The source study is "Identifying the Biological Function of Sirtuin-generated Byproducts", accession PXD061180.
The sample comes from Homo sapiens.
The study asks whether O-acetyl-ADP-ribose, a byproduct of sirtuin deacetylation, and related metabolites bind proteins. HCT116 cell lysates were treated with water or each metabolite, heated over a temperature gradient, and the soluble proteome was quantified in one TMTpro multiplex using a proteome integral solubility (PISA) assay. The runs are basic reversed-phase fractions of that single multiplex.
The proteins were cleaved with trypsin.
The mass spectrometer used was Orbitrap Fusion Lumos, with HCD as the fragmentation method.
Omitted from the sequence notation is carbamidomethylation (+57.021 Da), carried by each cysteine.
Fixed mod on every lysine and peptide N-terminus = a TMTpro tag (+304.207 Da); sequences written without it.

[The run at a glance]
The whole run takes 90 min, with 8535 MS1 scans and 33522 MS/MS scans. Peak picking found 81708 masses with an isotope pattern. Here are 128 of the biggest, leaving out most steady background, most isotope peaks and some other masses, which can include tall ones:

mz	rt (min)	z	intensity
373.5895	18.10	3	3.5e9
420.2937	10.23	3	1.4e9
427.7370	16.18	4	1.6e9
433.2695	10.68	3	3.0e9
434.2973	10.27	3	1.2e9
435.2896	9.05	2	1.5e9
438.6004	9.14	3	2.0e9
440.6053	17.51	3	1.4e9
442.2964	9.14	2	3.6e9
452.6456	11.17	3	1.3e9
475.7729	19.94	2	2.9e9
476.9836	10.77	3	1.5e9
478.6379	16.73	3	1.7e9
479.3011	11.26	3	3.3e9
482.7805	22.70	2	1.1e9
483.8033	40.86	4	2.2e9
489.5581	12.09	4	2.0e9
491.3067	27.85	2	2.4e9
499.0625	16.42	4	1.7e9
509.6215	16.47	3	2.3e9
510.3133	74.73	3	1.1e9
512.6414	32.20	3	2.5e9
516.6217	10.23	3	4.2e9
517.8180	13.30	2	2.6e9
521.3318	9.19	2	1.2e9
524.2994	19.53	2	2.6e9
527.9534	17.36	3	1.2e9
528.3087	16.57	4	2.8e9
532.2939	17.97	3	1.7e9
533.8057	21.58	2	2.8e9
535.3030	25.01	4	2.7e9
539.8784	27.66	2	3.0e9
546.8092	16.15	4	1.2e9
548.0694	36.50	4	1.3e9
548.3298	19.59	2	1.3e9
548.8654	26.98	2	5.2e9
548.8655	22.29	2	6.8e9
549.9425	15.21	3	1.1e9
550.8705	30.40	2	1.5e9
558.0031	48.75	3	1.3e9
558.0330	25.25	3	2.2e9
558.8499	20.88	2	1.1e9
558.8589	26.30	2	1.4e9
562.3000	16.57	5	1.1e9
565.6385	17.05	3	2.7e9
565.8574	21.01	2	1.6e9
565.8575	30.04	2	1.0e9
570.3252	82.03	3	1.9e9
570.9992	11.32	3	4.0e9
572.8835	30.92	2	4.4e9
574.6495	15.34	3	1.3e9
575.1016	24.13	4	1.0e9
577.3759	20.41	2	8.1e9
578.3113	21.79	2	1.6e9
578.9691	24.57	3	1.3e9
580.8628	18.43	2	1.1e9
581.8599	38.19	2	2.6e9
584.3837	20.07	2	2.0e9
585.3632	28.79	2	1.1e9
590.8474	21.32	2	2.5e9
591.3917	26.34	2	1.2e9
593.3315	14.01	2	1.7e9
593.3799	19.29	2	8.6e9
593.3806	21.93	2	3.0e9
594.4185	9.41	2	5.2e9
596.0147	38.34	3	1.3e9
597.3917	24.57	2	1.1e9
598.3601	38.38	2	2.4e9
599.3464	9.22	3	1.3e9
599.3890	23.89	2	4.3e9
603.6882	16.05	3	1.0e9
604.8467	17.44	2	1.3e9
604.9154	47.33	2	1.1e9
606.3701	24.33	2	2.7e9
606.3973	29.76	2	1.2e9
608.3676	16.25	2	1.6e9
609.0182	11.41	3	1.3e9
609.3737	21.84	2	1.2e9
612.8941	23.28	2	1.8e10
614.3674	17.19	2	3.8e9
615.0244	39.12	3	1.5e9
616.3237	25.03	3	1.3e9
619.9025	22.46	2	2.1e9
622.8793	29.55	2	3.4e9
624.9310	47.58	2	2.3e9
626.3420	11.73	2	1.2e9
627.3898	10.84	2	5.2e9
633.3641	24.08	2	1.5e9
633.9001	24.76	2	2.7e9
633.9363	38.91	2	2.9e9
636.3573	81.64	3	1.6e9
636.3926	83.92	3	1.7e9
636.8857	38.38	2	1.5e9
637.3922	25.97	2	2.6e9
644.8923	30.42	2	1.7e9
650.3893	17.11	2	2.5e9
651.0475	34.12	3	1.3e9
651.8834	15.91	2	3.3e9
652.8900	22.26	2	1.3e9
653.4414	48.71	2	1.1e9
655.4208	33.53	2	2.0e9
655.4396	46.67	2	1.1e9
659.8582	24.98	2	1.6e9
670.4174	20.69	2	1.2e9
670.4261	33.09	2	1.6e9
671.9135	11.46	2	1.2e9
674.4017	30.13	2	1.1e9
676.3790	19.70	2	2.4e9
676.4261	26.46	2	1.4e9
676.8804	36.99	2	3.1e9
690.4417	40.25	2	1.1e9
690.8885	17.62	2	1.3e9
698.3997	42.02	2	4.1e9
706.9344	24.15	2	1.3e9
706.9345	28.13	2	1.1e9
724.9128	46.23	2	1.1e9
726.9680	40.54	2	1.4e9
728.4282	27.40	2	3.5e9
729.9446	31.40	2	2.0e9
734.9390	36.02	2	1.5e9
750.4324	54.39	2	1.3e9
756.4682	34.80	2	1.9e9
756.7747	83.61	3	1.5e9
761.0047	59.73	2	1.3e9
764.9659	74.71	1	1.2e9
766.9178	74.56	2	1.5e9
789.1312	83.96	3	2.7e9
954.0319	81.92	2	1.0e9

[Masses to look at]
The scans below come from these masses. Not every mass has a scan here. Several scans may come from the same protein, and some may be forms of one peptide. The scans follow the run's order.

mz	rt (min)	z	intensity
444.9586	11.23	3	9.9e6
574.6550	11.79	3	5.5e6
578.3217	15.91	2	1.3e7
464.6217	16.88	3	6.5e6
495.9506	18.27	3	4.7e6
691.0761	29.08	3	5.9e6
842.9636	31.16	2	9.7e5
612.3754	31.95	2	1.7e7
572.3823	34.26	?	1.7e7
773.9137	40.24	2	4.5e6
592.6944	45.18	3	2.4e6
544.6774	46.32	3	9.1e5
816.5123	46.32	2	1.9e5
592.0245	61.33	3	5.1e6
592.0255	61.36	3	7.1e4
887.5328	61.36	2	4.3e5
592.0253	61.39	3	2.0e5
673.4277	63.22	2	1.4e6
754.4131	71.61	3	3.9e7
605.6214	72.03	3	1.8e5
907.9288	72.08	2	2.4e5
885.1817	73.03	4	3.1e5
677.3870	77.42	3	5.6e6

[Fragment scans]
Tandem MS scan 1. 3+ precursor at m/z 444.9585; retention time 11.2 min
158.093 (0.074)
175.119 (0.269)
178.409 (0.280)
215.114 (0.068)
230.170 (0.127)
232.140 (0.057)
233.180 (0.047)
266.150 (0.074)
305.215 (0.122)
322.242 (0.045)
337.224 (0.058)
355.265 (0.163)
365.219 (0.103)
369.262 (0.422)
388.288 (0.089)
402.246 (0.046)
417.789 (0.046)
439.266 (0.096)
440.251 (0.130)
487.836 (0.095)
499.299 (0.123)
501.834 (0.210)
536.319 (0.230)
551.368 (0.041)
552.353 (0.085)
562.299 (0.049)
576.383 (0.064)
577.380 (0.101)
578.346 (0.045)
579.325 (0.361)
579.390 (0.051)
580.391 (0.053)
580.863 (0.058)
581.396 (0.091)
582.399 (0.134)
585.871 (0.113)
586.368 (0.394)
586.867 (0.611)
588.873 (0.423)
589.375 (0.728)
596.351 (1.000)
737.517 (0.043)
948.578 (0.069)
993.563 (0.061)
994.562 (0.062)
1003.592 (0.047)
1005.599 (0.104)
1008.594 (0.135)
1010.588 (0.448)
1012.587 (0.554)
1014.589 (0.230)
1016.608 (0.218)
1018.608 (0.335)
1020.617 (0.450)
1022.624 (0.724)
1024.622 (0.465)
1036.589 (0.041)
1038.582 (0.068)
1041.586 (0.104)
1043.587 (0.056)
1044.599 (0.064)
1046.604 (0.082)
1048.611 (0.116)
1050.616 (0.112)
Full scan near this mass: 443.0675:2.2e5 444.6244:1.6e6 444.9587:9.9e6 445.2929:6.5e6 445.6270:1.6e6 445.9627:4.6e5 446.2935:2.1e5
Matches:
  KPPAVGR, probability 0.99
Source protein: Dehydrodolichyl diphosphate synthase complex subunit NUS1 (NUS1, Q96E22)
Assignments: 158.093 is y1-NH3 | 175.119 is y1 | 215.114 is y2-NH3 | 232.140 is y2 | 266.150 is PPA internal | 305.215 is intact tag | 365.219 is PPAV internal | 369.262 is b1++ | 402.246 is y4 | 417.789 is b2++ | 499.299 is y5 | 501.834 is b4++ | 551.368 is b5++ | 579.325 is y6-NH3 | 596.351 is y6 | 737.517 is b1

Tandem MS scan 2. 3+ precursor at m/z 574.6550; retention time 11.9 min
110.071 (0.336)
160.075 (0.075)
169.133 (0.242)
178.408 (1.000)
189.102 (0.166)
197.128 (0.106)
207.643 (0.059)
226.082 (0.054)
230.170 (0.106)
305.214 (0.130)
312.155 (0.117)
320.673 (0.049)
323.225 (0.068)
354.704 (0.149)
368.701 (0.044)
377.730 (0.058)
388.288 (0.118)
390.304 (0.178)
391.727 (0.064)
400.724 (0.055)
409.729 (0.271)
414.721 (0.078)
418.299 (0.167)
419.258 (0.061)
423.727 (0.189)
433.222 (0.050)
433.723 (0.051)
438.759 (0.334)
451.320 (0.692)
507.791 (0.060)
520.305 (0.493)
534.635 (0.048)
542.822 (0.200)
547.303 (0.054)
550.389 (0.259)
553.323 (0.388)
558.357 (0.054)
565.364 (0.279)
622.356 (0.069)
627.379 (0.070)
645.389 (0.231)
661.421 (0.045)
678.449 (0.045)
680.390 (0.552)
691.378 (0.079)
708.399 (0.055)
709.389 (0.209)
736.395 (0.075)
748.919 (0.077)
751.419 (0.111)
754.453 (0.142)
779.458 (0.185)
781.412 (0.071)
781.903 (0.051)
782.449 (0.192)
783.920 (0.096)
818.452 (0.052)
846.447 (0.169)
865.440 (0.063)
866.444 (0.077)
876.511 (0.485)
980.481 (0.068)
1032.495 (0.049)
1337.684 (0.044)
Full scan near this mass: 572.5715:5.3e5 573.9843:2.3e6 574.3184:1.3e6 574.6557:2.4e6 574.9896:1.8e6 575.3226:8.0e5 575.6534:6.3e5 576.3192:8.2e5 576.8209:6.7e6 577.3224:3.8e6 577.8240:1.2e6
Matches:
  IM(ox)GSHPVDNK, probability 0.99
Source protein: Mediator of RNA polymerase II transcription subunit 1 (MED1, Q15648)
Assignments: 110.071 is imm(H) | 305.214 is intact tag | 312.155 is PVD internal | 390.304 is a1 | 414.721 is b5-H2O++ | 418.299 is b1 | 423.727 is b5++ | 438.759 is y5++ | 451.320 is y1 | 553.323 is parent-CH4SO+++ | 558.357 is b3-CH4SO | 565.364 is y2 | 622.356 is b3 | 645.389 is b4-CH4SO | 680.390 is y3 | 691.378 is b4-H2O | 709.389 is b4 | 779.458 is y4 | 782.449 is b5-CH4SO | 818.452 is a5 | 846.447 is b5 | 876.511 is y5

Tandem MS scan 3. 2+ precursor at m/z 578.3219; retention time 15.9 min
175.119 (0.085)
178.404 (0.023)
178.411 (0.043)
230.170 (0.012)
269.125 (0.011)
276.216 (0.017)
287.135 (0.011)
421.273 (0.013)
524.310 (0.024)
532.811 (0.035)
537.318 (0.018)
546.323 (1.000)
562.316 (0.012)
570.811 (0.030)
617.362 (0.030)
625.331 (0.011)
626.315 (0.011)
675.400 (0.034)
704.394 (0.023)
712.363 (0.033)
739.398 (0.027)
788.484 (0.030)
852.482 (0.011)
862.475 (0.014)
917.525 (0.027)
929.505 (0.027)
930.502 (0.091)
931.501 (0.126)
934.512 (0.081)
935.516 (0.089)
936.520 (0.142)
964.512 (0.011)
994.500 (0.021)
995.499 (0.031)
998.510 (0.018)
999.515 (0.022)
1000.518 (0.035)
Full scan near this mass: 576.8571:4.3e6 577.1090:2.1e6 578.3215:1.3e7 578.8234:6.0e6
Matches:
  M(ox)SSLLER, probability 0.90
Source protein: Mediator of RNA polymerase II transcription subunit 1 (MED1, Q15648)
Assignments: 175.119 is y1 | 287.135 is y2-NH3 | 546.323 is parent-CH4SO++ | 562.316 is b3-CH4SO | 617.362 is y5 | 626.315 is b3 | 675.400 is b4-CH4SO | 704.394 is y6 | 739.398 is b4 | 788.484 is b5-CH4SO | 852.482 is b5 | 917.525 is b6-CH4SO

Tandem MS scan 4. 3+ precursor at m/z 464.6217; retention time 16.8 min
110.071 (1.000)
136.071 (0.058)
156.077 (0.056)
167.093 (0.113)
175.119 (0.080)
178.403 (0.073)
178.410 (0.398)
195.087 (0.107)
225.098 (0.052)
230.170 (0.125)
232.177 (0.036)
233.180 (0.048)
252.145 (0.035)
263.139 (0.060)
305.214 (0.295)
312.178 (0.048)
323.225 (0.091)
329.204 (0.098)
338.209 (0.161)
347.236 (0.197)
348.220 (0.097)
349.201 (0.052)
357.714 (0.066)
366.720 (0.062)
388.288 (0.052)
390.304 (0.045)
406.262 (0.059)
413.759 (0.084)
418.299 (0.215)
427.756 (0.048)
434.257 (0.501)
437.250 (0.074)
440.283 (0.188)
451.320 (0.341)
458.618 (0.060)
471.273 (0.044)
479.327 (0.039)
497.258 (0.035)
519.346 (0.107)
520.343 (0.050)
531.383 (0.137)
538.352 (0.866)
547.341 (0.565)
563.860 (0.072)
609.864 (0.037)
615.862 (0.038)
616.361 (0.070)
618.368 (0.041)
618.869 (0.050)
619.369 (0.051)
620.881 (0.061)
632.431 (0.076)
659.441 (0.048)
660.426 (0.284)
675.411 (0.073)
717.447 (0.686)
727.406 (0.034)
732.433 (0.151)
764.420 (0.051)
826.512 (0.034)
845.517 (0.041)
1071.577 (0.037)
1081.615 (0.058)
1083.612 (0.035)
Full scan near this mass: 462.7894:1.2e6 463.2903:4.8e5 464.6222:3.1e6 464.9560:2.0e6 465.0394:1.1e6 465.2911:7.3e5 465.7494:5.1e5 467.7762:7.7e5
Matches:
  ELLGHSK, probability 0.99
Source protein: Elongation factor Tu, mitochondrial (TUFM, P49411)
Assignments: 110.071 is imm(H) | 167.093 is GH-CO internal | 195.087 is GH internal | 225.098 is HS internal | 305.214 is intact tag | 329.204 is y3-H2O++ | 338.209 is y3++ | 357.714 is y4-H2O++ | 366.720 is y4++ | 406.262 is a1 | 427.756 is b5++ | 434.257 is b1 | 451.320 is y1 | 458.618 is parent-H2O+++ | 471.273 is b6++ | 519.346 is a2 | 520.343 is y2-H2O | 538.352 is y2 | 547.341 is b2 | 632.431 is a3 | 660.426 is b3 | 675.411 is y3 | 717.447 is b4 | 732.433 is y4 | 845.517 is y5

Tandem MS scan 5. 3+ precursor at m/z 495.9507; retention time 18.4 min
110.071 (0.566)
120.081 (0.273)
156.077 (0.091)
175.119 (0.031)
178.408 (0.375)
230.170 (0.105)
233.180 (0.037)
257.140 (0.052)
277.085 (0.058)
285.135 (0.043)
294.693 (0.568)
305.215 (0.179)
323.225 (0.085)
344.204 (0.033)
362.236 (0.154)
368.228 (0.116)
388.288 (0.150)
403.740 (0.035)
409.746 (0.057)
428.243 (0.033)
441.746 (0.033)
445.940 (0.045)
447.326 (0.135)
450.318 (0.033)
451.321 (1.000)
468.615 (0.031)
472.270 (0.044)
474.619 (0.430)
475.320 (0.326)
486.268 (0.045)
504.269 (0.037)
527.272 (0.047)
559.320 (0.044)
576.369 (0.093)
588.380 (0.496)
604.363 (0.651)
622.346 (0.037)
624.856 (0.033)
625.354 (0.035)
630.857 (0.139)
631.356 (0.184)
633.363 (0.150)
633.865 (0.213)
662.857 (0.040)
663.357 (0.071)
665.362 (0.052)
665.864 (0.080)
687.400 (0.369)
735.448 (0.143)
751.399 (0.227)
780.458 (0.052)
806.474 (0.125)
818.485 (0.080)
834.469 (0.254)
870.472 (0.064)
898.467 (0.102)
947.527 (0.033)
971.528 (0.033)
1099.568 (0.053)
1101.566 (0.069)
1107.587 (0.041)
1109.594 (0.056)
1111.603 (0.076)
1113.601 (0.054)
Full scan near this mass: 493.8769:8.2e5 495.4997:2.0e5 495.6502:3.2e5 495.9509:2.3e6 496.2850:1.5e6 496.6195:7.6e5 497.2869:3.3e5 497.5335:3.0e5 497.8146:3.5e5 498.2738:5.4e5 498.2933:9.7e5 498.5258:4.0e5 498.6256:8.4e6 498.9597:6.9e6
Matches:
  GIEM(ox)FHK, probability 0.99
Source protein: Elongation factor Tu, mitochondrial (TUFM, P49411)
Assignments: 110.071 is imm(H) | 120.081 is imm(F) | 257.140 is FH-CO internal | 277.085 is EM(ox) internal | 285.135 is FH internal | 294.693 is y2++ | 305.215 is intact tag | 362.236 is b1 | 368.228 is y3++ | 409.746 is y4-CH4SO++ | 441.746 is y4++ | 447.326 is a2 | 451.321 is y1 | 474.619 is parent-CH4SO+++ | 475.320 is b2 | 576.369 is a3 | 588.380 is y2 | 604.363 is b3 | 687.400 is b4-CH4SO | 735.448 is y3 | 751.399 is b4 | 818.485 is y4-CH4SO | 834.469 is b5-CH4SO | 870.472 is a5 | 898.467 is b5 | 947.527 is y5-CH4SO | 971.528 is b6-CH4SO | 1107.587 is y6-NH3

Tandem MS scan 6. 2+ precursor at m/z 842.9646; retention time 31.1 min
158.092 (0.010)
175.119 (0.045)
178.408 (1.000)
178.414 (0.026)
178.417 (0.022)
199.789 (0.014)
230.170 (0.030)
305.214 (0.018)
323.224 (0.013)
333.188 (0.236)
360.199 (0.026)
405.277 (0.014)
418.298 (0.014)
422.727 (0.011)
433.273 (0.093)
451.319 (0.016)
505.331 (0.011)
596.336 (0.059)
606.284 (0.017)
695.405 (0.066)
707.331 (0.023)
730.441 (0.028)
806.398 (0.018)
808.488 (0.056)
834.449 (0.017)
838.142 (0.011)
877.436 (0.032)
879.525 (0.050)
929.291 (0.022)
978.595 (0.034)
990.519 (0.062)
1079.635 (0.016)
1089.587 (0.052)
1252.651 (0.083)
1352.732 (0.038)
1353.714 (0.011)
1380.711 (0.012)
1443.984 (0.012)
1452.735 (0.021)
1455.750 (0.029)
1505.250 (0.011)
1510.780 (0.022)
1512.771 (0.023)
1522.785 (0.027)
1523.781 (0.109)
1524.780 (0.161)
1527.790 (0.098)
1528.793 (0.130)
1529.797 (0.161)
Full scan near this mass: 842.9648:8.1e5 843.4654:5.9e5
Matches:
  QYVLAVTASDGTR, probability 0.99
Source protein: Cadherin EGF LAG seven-pass G-type receptor 2 (CELSR2, Q9HCU4) (or a close relative)
Assignments: 158.092 is y1-NH3 | 175.119 is y1 | 305.214 is intact tag | 333.188 is y3 | 405.277 is a1 | 433.273 is b1 | 596.336 is b2 | 606.284 is y6 | 695.405 is b3 | 707.331 is y7 | 806.398 is y8 | 808.488 is b4 | 834.449 is parent-NH3++ | 877.436 is y9 | 879.525 is b5 | 978.595 is b6 | 990.519 is y10 | 1079.635 is b7 | 1089.587 is y11 | 1252.651 is y12 | 1352.732 is b10

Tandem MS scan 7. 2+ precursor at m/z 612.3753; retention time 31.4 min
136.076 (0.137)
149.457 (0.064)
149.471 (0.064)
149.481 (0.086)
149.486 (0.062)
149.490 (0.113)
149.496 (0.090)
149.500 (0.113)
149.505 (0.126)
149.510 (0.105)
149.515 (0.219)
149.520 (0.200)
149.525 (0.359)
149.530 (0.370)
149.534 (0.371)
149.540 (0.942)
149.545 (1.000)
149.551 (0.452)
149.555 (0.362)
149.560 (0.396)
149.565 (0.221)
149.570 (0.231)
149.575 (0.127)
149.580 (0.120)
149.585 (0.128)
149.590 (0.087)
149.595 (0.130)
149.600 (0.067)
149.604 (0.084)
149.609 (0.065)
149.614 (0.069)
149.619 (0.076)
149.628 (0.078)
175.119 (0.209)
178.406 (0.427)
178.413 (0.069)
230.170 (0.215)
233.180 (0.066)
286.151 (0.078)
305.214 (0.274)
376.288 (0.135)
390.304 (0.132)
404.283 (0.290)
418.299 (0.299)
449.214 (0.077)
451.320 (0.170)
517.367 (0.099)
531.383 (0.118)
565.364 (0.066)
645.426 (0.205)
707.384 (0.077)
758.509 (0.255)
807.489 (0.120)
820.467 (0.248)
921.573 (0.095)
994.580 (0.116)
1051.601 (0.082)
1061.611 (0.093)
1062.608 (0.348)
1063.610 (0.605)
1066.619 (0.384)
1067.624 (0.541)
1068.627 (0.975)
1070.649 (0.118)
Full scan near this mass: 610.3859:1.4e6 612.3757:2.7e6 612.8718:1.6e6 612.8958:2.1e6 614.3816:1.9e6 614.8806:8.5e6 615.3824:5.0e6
Matches:
  VIAGLYQR, probability 0.90
Source protein: DNA-dependent protein kinase catalytic subunit (PRKDC, P78527)
Assignments: 136.076 is imm(Y) | 175.119 is y1 | 286.151 is y2-NH3 | 305.214 is intact tag | 376.288 is a1 | 404.283 is b1 | 449.214 is y3-NH3 | 517.367 is b2 | 645.426 is b4 | 707.384 is y6 | 758.509 is b5 | 820.467 is y7 | 921.573 is b6

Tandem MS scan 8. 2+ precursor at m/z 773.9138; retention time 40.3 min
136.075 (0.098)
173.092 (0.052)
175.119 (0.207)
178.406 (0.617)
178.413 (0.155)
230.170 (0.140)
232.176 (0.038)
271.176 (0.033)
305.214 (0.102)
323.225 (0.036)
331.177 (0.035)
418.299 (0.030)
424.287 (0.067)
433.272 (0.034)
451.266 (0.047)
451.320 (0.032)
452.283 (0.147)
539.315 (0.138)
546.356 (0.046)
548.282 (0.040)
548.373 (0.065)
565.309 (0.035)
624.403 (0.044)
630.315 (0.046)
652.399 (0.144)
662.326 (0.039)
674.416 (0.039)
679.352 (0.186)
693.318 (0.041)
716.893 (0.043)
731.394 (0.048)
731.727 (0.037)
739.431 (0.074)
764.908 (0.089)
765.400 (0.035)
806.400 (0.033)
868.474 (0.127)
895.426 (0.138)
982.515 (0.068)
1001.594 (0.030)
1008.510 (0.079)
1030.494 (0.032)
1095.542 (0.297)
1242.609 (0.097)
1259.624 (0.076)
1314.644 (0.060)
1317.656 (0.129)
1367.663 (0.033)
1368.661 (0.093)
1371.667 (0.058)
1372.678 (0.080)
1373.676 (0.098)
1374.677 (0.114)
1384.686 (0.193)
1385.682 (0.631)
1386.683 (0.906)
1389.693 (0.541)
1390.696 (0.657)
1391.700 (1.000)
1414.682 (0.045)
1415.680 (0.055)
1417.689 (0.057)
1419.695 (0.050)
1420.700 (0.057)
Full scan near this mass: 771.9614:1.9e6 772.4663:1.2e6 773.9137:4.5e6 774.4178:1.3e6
Matches:
  FSISENNYIR, probability 0.99
Source protein: Putative pre-mRNA-splicing factor ATP-dependent RNA helicase DHX32 (DHX32, Q7L7V1)
Assignments: 136.075 is imm(Y) | 175.119 is y1 | 271.176 is y2-NH3 | 305.214 is intact tag | 424.287 is a1 | 451.266 is y3 | 452.283 is b1 | 539.315 is b2 | 565.309 is y4 | 624.403 is a3 | 652.399 is b3 | 662.326 is y5-NH3 | 679.352 is y5 | 739.431 is b4 | 764.908 is parent-H2O++ | 765.400 is parent-NH3++ | 868.474 is b5 | 895.426 is y7 | 982.515 is b6 | 1008.510 is y8 | 1095.542 is y9 | 1259.624 is b8

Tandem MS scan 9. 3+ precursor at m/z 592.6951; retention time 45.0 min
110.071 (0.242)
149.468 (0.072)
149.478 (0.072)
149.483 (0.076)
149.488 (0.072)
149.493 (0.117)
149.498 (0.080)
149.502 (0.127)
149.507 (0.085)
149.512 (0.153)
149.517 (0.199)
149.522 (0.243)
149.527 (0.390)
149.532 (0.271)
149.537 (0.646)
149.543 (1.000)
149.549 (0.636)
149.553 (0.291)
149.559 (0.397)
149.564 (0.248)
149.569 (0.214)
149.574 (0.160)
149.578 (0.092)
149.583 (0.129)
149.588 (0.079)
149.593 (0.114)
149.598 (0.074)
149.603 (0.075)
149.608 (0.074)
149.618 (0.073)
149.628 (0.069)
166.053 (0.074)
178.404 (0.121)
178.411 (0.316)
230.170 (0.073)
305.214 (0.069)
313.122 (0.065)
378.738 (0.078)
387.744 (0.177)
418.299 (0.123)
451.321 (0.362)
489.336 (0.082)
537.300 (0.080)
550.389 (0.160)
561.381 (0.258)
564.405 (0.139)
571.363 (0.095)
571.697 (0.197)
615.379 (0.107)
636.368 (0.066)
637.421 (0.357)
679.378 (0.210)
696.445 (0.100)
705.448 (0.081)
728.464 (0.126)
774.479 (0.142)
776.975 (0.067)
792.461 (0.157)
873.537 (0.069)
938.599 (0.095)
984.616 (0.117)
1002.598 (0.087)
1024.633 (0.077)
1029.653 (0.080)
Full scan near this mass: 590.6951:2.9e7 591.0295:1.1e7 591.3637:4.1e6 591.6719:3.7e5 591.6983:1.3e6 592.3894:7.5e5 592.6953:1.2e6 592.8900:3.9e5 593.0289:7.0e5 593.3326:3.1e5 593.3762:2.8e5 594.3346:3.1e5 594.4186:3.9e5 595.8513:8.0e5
Matches:
  LM(ox)NLPLHSVK, probability 0.99
Source protein: Protein Niban 1 (NIBAN1, Q9BZQ8)
Assignments: 110.071 is imm(H) | 305.214 is intact tag | 378.738 is y4-H2O++ | 387.744 is y4++ | 418.299 is b1 | 451.321 is y1 | 550.389 is y2 | 571.363 is parent-CH4SO+++ | 615.379 is b3-CH4SO | 637.421 is y3 | 679.378 is b3 | 728.464 is b4-CH4SO | 774.479 is y4 | 792.461 is b4 | 938.599 is b6-CH4SO | 984.616 is y6 | 1002.598 is b6

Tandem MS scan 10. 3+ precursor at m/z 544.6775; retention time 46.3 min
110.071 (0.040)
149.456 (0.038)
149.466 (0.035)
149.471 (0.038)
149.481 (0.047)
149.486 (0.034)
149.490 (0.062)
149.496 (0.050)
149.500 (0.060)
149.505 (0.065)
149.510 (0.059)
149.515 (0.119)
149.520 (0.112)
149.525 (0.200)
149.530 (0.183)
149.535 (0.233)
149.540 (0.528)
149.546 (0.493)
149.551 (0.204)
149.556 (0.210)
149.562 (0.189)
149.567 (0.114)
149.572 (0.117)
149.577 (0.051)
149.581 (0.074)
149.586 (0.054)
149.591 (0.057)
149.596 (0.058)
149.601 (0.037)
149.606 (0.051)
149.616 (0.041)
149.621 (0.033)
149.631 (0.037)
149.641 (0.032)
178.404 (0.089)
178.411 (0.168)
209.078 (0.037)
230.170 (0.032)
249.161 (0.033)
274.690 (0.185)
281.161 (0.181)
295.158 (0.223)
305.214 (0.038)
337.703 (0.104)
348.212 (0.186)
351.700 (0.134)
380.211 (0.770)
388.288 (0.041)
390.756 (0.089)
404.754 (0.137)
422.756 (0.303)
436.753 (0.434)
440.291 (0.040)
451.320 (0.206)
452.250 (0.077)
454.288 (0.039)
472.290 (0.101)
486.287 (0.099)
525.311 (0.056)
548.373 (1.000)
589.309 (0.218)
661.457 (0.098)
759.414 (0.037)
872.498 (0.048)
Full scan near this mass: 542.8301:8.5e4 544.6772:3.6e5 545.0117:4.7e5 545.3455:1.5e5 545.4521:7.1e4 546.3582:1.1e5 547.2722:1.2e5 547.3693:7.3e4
Matches:
  M(ox)HLGLVIPK, probability 0.99
Source protein: Aspartyl/asparaginyl beta-hydroxylase (ASPH, Q12797)
Assignments: 110.071 is imm(H) | 274.690 is y2++ | 295.158 is b2++ | 305.214 is intact tag | 351.700 is b3++ | 380.211 is b4++ | 436.753 is b5++ | 451.320 is y1 | 452.250 is b1 | 486.287 is b6++ | 525.311 is b2-CH4SO | 548.373 is y2 | 589.309 is b2 | 661.457 is y3 | 759.414 is b4 | 872.498 is b5

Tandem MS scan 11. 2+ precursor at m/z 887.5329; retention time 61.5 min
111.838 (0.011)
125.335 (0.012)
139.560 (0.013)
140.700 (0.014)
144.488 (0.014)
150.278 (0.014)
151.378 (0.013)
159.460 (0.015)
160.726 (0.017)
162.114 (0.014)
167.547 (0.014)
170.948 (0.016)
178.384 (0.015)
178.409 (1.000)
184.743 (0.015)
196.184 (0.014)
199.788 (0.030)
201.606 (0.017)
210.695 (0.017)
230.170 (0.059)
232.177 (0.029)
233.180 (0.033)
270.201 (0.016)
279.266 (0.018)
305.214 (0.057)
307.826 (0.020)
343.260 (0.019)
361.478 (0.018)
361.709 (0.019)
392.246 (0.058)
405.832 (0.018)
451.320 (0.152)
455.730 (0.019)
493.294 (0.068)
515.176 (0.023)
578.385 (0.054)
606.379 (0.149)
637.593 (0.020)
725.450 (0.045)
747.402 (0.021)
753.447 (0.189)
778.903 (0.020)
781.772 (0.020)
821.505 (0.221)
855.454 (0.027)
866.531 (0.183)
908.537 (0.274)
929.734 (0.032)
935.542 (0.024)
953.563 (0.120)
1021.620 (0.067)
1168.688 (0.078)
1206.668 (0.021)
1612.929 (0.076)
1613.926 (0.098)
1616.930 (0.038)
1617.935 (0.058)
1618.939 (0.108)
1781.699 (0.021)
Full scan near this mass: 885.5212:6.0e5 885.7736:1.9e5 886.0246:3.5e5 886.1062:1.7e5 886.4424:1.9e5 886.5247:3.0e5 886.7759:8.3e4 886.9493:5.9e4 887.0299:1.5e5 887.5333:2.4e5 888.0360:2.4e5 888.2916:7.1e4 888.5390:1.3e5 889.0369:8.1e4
Matches:
  STIFISPSSVK, probability 0.99
Source protein: Protein ITPRID2 (ITPRID2, P28290)
Assignments: 305.214 is intact tag | 392.246 is b1 | 451.320 is y1 | 493.294 is b2 | 578.385 is a3 | 606.379 is b3 | 725.450 is a4 | 753.447 is b4 | 821.505 is y5 | 866.531 is b5 | 908.537 is y6 | 953.563 is b6 | 1021.620 is y7 | 1168.688 is y8 | 1206.668 is b9-H2O

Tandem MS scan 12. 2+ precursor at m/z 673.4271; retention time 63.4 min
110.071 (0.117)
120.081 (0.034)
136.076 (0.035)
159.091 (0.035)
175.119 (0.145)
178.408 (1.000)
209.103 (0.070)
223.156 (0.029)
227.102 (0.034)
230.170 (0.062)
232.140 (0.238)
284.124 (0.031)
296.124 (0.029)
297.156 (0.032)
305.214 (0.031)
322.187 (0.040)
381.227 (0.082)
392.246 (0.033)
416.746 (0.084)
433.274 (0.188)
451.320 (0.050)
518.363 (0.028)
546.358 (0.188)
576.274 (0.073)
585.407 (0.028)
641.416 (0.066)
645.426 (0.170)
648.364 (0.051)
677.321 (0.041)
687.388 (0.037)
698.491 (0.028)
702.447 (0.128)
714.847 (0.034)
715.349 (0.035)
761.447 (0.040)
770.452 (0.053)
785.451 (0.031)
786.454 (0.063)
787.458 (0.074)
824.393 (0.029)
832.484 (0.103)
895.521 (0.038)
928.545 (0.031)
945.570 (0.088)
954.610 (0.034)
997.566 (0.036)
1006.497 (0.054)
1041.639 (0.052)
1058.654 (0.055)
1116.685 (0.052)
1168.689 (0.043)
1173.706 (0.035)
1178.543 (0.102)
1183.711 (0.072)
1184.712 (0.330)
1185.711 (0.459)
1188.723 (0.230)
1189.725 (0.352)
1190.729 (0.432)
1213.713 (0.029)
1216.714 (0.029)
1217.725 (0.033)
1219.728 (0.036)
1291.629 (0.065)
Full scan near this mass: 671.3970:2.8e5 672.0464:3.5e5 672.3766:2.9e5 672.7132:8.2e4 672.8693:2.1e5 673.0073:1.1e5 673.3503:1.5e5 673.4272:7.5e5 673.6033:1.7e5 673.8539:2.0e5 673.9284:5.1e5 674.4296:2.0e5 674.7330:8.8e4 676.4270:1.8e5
Matches:
  SQQLALLLR, probability 0.90
Source protein: Cadherin EGF LAG seven-pass G-type receptor 2 (CELSR2, Q9HCU4)
Assignments: 175.119 is y1 | 305.214 is intact tag | 392.246 is b1 | 585.407 is y5 | 648.364 is b3 | 698.491 is y6 | 761.447 is b4 | 832.484 is b5 | 928.545 is b6-NH3 | 945.570 is b6 | 954.610 is y8 | 1058.654 is b7

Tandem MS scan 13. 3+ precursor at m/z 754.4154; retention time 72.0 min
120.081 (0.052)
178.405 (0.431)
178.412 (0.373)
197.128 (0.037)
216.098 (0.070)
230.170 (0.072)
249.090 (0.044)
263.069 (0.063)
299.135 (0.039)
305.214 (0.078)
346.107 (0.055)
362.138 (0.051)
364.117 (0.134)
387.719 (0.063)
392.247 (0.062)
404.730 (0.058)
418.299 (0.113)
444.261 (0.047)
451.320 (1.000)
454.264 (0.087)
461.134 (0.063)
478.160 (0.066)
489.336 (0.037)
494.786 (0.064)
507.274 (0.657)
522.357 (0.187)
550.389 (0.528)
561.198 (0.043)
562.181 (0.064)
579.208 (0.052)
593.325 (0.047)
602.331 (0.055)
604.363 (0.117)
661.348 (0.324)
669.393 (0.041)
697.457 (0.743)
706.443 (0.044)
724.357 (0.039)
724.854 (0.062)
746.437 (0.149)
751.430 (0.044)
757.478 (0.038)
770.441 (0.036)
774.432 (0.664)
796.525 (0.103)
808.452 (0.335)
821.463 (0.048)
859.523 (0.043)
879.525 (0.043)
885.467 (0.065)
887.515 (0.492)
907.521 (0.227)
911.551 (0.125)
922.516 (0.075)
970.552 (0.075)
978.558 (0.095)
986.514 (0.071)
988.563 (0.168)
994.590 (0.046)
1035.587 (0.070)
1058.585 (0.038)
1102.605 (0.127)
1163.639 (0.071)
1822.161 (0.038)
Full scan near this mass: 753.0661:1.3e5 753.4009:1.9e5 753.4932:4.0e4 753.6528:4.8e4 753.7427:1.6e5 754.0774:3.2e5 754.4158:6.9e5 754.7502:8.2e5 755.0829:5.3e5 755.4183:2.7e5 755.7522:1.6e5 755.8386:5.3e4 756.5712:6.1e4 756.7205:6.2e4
Matches:
  SDPGLLTNTM(ox)DVFVK, probability 0.99
Source protein: DNA-dependent protein kinase catalytic subunit (PRKDC, P78527)
Assignments: 120.081 is imm(F) | 216.098 is TN internal | 249.090 is TM(ox) internal | 263.069 is M(ox)D internal | 305.214 is intact tag | 346.107 is TM(ox)D-H2O internal | 362.138 is M(ox)DV internal | 364.117 is TM(ox)D internal | 392.247 is b1 | 451.320 is y1 | 478.160 is NTM(ox)D internal | 507.274 is b2 | 550.389 is y2 | 661.348 is b4 | 697.457 is y3 | 746.437 is a5 | 774.432 is b5 | 796.525 is y4 | 859.523 is a6 | 887.515 is b6 | 911.551 is y5 | 970.552 is b7-H2O | 988.563 is b7 | 994.590 is y6-CH4SO | 1058.585 is y6 | 1102.605 is b8

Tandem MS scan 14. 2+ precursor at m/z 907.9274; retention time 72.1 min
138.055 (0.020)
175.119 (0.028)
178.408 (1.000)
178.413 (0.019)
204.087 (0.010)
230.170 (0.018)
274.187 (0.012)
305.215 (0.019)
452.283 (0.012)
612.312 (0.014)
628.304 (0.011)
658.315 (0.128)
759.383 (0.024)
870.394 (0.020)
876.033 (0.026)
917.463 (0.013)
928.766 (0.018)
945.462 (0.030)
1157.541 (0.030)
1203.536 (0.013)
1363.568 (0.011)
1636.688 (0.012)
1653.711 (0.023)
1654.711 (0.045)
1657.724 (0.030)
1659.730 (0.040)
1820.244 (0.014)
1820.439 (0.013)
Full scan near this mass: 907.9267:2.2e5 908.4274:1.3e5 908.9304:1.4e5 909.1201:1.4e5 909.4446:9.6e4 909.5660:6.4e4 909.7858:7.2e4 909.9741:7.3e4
Matches:
  FCFWPDSPSPDR, probability 0.99
Source protein: Zinc finger C3HC-type protein 1 (ZC3HC1, Q86WB0)
Assignments: 175.119 is y1 | 305.215 is intact tag | 452.283 is b1 | 612.312 is b2 | 658.315 is y6 | 759.383 is b3 | 870.394 is y8 | 917.463 is a4 | 945.462 is b4 | 1157.541 is b6 | 1203.536 is y10 | 1363.568 is y11

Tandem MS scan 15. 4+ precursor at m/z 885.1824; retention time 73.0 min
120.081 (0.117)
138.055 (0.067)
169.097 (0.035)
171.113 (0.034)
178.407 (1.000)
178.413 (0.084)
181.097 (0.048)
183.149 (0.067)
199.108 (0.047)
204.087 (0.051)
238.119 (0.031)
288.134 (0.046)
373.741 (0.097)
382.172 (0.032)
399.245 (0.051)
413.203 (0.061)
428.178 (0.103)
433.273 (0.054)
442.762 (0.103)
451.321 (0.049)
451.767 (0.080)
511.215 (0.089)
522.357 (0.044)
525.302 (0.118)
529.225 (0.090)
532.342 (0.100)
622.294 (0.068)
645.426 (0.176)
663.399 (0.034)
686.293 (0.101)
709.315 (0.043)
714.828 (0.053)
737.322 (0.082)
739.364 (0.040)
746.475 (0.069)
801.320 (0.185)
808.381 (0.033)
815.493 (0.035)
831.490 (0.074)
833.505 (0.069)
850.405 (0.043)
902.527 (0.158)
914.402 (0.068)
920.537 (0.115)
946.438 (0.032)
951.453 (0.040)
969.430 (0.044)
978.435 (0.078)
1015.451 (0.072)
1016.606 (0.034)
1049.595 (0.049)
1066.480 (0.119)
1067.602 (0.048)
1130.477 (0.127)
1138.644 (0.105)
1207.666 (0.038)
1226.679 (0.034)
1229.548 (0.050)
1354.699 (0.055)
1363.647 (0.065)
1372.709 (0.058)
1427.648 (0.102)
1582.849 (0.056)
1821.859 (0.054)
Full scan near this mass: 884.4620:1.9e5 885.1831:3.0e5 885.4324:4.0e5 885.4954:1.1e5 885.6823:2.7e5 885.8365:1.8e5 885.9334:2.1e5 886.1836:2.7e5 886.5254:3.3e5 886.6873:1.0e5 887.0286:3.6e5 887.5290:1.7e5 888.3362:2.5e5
Matches:
  QVLTSSFASM(ox)PLPGSGETPTVDTIDSYM(ox)NR, probability 0.99
Source protein: High mobility group protein 20A (HMG20A, Q9NP66)
Assignments: 120.081 is imm(F) | 413.203 is PTVD internal | 428.178 is PGSGE internal | 433.273 is b1 | 529.225 is PGSGET internal | 532.342 is b2 | 622.294 is y5-CH4SO | 645.426 is b3 | 686.293 is y5 | 737.322 is y6-CH4SO | 746.475 is b4 | 801.320 is y6 | 815.493 is b5-H2O | 833.505 is b5 | 850.405 is y7-CH4SO | 902.527 is b6-H2O | 914.402 is y7 | 920.537 is b6 | 946.438 is y18-CH4SO++ | 951.453 is y8-CH4SO | 969.430 is y18-H2O++ | 978.435 is y18++ | 1015.451 is y8 | 1049.595 is b7-H2O | 1066.480 is y9-CH4SO | 1067.602 is b7 | 1130.477 is y9 | 1138.644 is b8 | 1207.666 is b9-H2O | 1229.548 is y10 | 1354.699 is b10-H2O | 1363.647 is y12-CH4SO | 1372.709 is b10 | 1427.648 is y12 | 1582.849 is b12

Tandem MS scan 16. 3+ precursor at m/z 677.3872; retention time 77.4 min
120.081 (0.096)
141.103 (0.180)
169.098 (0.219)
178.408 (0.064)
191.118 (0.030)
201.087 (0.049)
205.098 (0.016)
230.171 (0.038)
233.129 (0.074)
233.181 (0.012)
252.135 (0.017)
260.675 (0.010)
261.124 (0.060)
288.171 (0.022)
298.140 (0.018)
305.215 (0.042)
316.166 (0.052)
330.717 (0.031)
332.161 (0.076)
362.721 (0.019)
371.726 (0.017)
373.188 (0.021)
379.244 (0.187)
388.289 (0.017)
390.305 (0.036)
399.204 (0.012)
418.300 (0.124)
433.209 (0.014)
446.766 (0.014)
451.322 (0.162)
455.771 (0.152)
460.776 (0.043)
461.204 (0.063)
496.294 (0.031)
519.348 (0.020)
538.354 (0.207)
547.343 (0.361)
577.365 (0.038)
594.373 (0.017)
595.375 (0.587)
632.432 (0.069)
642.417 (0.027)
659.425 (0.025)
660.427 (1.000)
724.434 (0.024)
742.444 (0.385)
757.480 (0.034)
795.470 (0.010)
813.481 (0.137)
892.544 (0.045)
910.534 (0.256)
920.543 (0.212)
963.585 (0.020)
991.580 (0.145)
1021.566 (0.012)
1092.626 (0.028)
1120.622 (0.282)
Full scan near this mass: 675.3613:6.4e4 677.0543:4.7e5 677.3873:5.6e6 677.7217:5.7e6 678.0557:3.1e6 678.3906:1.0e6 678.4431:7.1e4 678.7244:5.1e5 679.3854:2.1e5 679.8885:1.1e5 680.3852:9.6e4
Matches:
  IELPYAEPAFGSK, probability 0.99
Source protein: Putative pre-mRNA-splicing factor ATP-dependent RNA helicase DHX32 (DHX32, Q7L7V1)
Assignments: 120.081 is imm(F) | 141.103 is PA-CO internal | 169.098 is PA internal | 201.087 is AE internal | 205.098 is FG internal | 233.129 is PY-CO internal | 260.675 is y2-H2O++ | 261.124 is PY internal | 298.140 is AEP internal | 305.215 is intact tag | 316.166 is PAF internal | 332.161 is PYA internal | 362.721 is y4-H2O++ | 371.726 is y4++ | 373.188 is PAFG internal | 390.305 is a1 | 418.300 is b1 | 446.766 is y6-H2O++ | 451.322 is y1 | 455.771 is y6++ | 461.204 is PYAE internal | 519.348 is a2 | 538.354 is y2 | 547.343 is b2 | 577.365 is y3-H2O | 595.375 is y3 | 632.432 is a3 | 642.417 is b3-H2O | 660.427 is b3 | 724.434 is y4-H2O | 742.444 is y4 | 757.480 is b4 | 795.470 is y5-H2O | 813.481 is y5 | 892.544 is a5 | 910.534 is y6 | 920.543 is b5 | 963.585 is a6 | 991.580 is b6 | 1021.566 is y7-H2O | 1092.626 is a7 | 1120.622 is b7

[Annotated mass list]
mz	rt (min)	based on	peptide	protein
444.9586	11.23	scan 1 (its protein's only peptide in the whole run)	KPPAVGR	NUS1 (rests on one peptide)
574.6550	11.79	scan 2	IM(ox)GSHPVDNK	MED1
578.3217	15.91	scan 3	M(ox)SSLLER	MED1
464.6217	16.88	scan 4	ELLGHSK	TUFM
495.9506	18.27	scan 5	GIEM(ox)FHK	TUFM
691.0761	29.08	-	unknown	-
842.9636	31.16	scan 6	QYVLAVTASDGTR	CELSR2 (or a close relative)
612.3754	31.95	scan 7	VIAGLYQR	PRKDC
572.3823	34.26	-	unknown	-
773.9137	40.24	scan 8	FSISENNYIR	DHX32
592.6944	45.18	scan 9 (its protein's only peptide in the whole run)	LM(ox)NLPLHSVK	NIBAN1 (rests on one peptide)
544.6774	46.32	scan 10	M(ox)HLGLVIPK	ASPH
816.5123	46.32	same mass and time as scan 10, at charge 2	M(ox)HLGLVIPK	ASPH
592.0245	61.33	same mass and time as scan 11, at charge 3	STIFISPSSVK	ITPRID2
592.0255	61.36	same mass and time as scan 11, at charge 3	STIFISPSSVK	ITPRID2
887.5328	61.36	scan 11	STIFISPSSVK	ITPRID2
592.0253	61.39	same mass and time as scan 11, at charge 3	STIFISPSSVK	ITPRID2
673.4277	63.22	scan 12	SQQLALLLR	CELSR2
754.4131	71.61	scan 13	SDPGLLTNTM(ox)DVFVK	PRKDC
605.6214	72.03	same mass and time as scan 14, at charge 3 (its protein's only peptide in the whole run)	FCFWPDSPSPDR	ZC3HC1 (rests on one peptide)
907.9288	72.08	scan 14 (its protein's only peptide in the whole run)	FCFWPDSPSPDR	ZC3HC1 (rests on one peptide)
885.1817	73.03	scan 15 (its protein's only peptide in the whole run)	QVLTSSFASM(ox)PLPGSGETPTVDTIDSYM(ox)NR	HMG20A (rests on one peptide)
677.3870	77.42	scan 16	IELPYAEPAFGSK	DHX32

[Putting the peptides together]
- Scans 2 and 3: 2 peptides of Mediator of RNA polymerase II transcription subunit 1 (MED1, Q15648). These scans cover residues 16-22 and 274-283 of its 1581 residues.
- Scans 4 and 5: 2 peptides of Elongation factor Tu, mitochondrial (TUFM, P49411). These scans cover residues 294-300 and 308-314 of its 455 residues.
- Scans 6 and 12: 2 peptides of Cadherin EGF LAG seven-pass G-type receptor 2 (CELSR2, Q9HCU4). These scans cover residues 680-692 and 2052-2060 of its 2923 residues. 1 of the peptides could also come from a close relative.
- Scans 7 and 13: 2 peptides of DNA-dependent protein kinase catalytic subunit (PRKDC, P78527). These scans cover residues 3373-3380 and 3993-4007 of its 4128 residues.
- Scans 8 and 16: 2 peptides of Putative pre-mRNA-splicing factor ATP-dependent RNA helicase DHX32 (DHX32, Q7L7V1). These scans cover residues 598-610 and 670-679 of its 743 residues.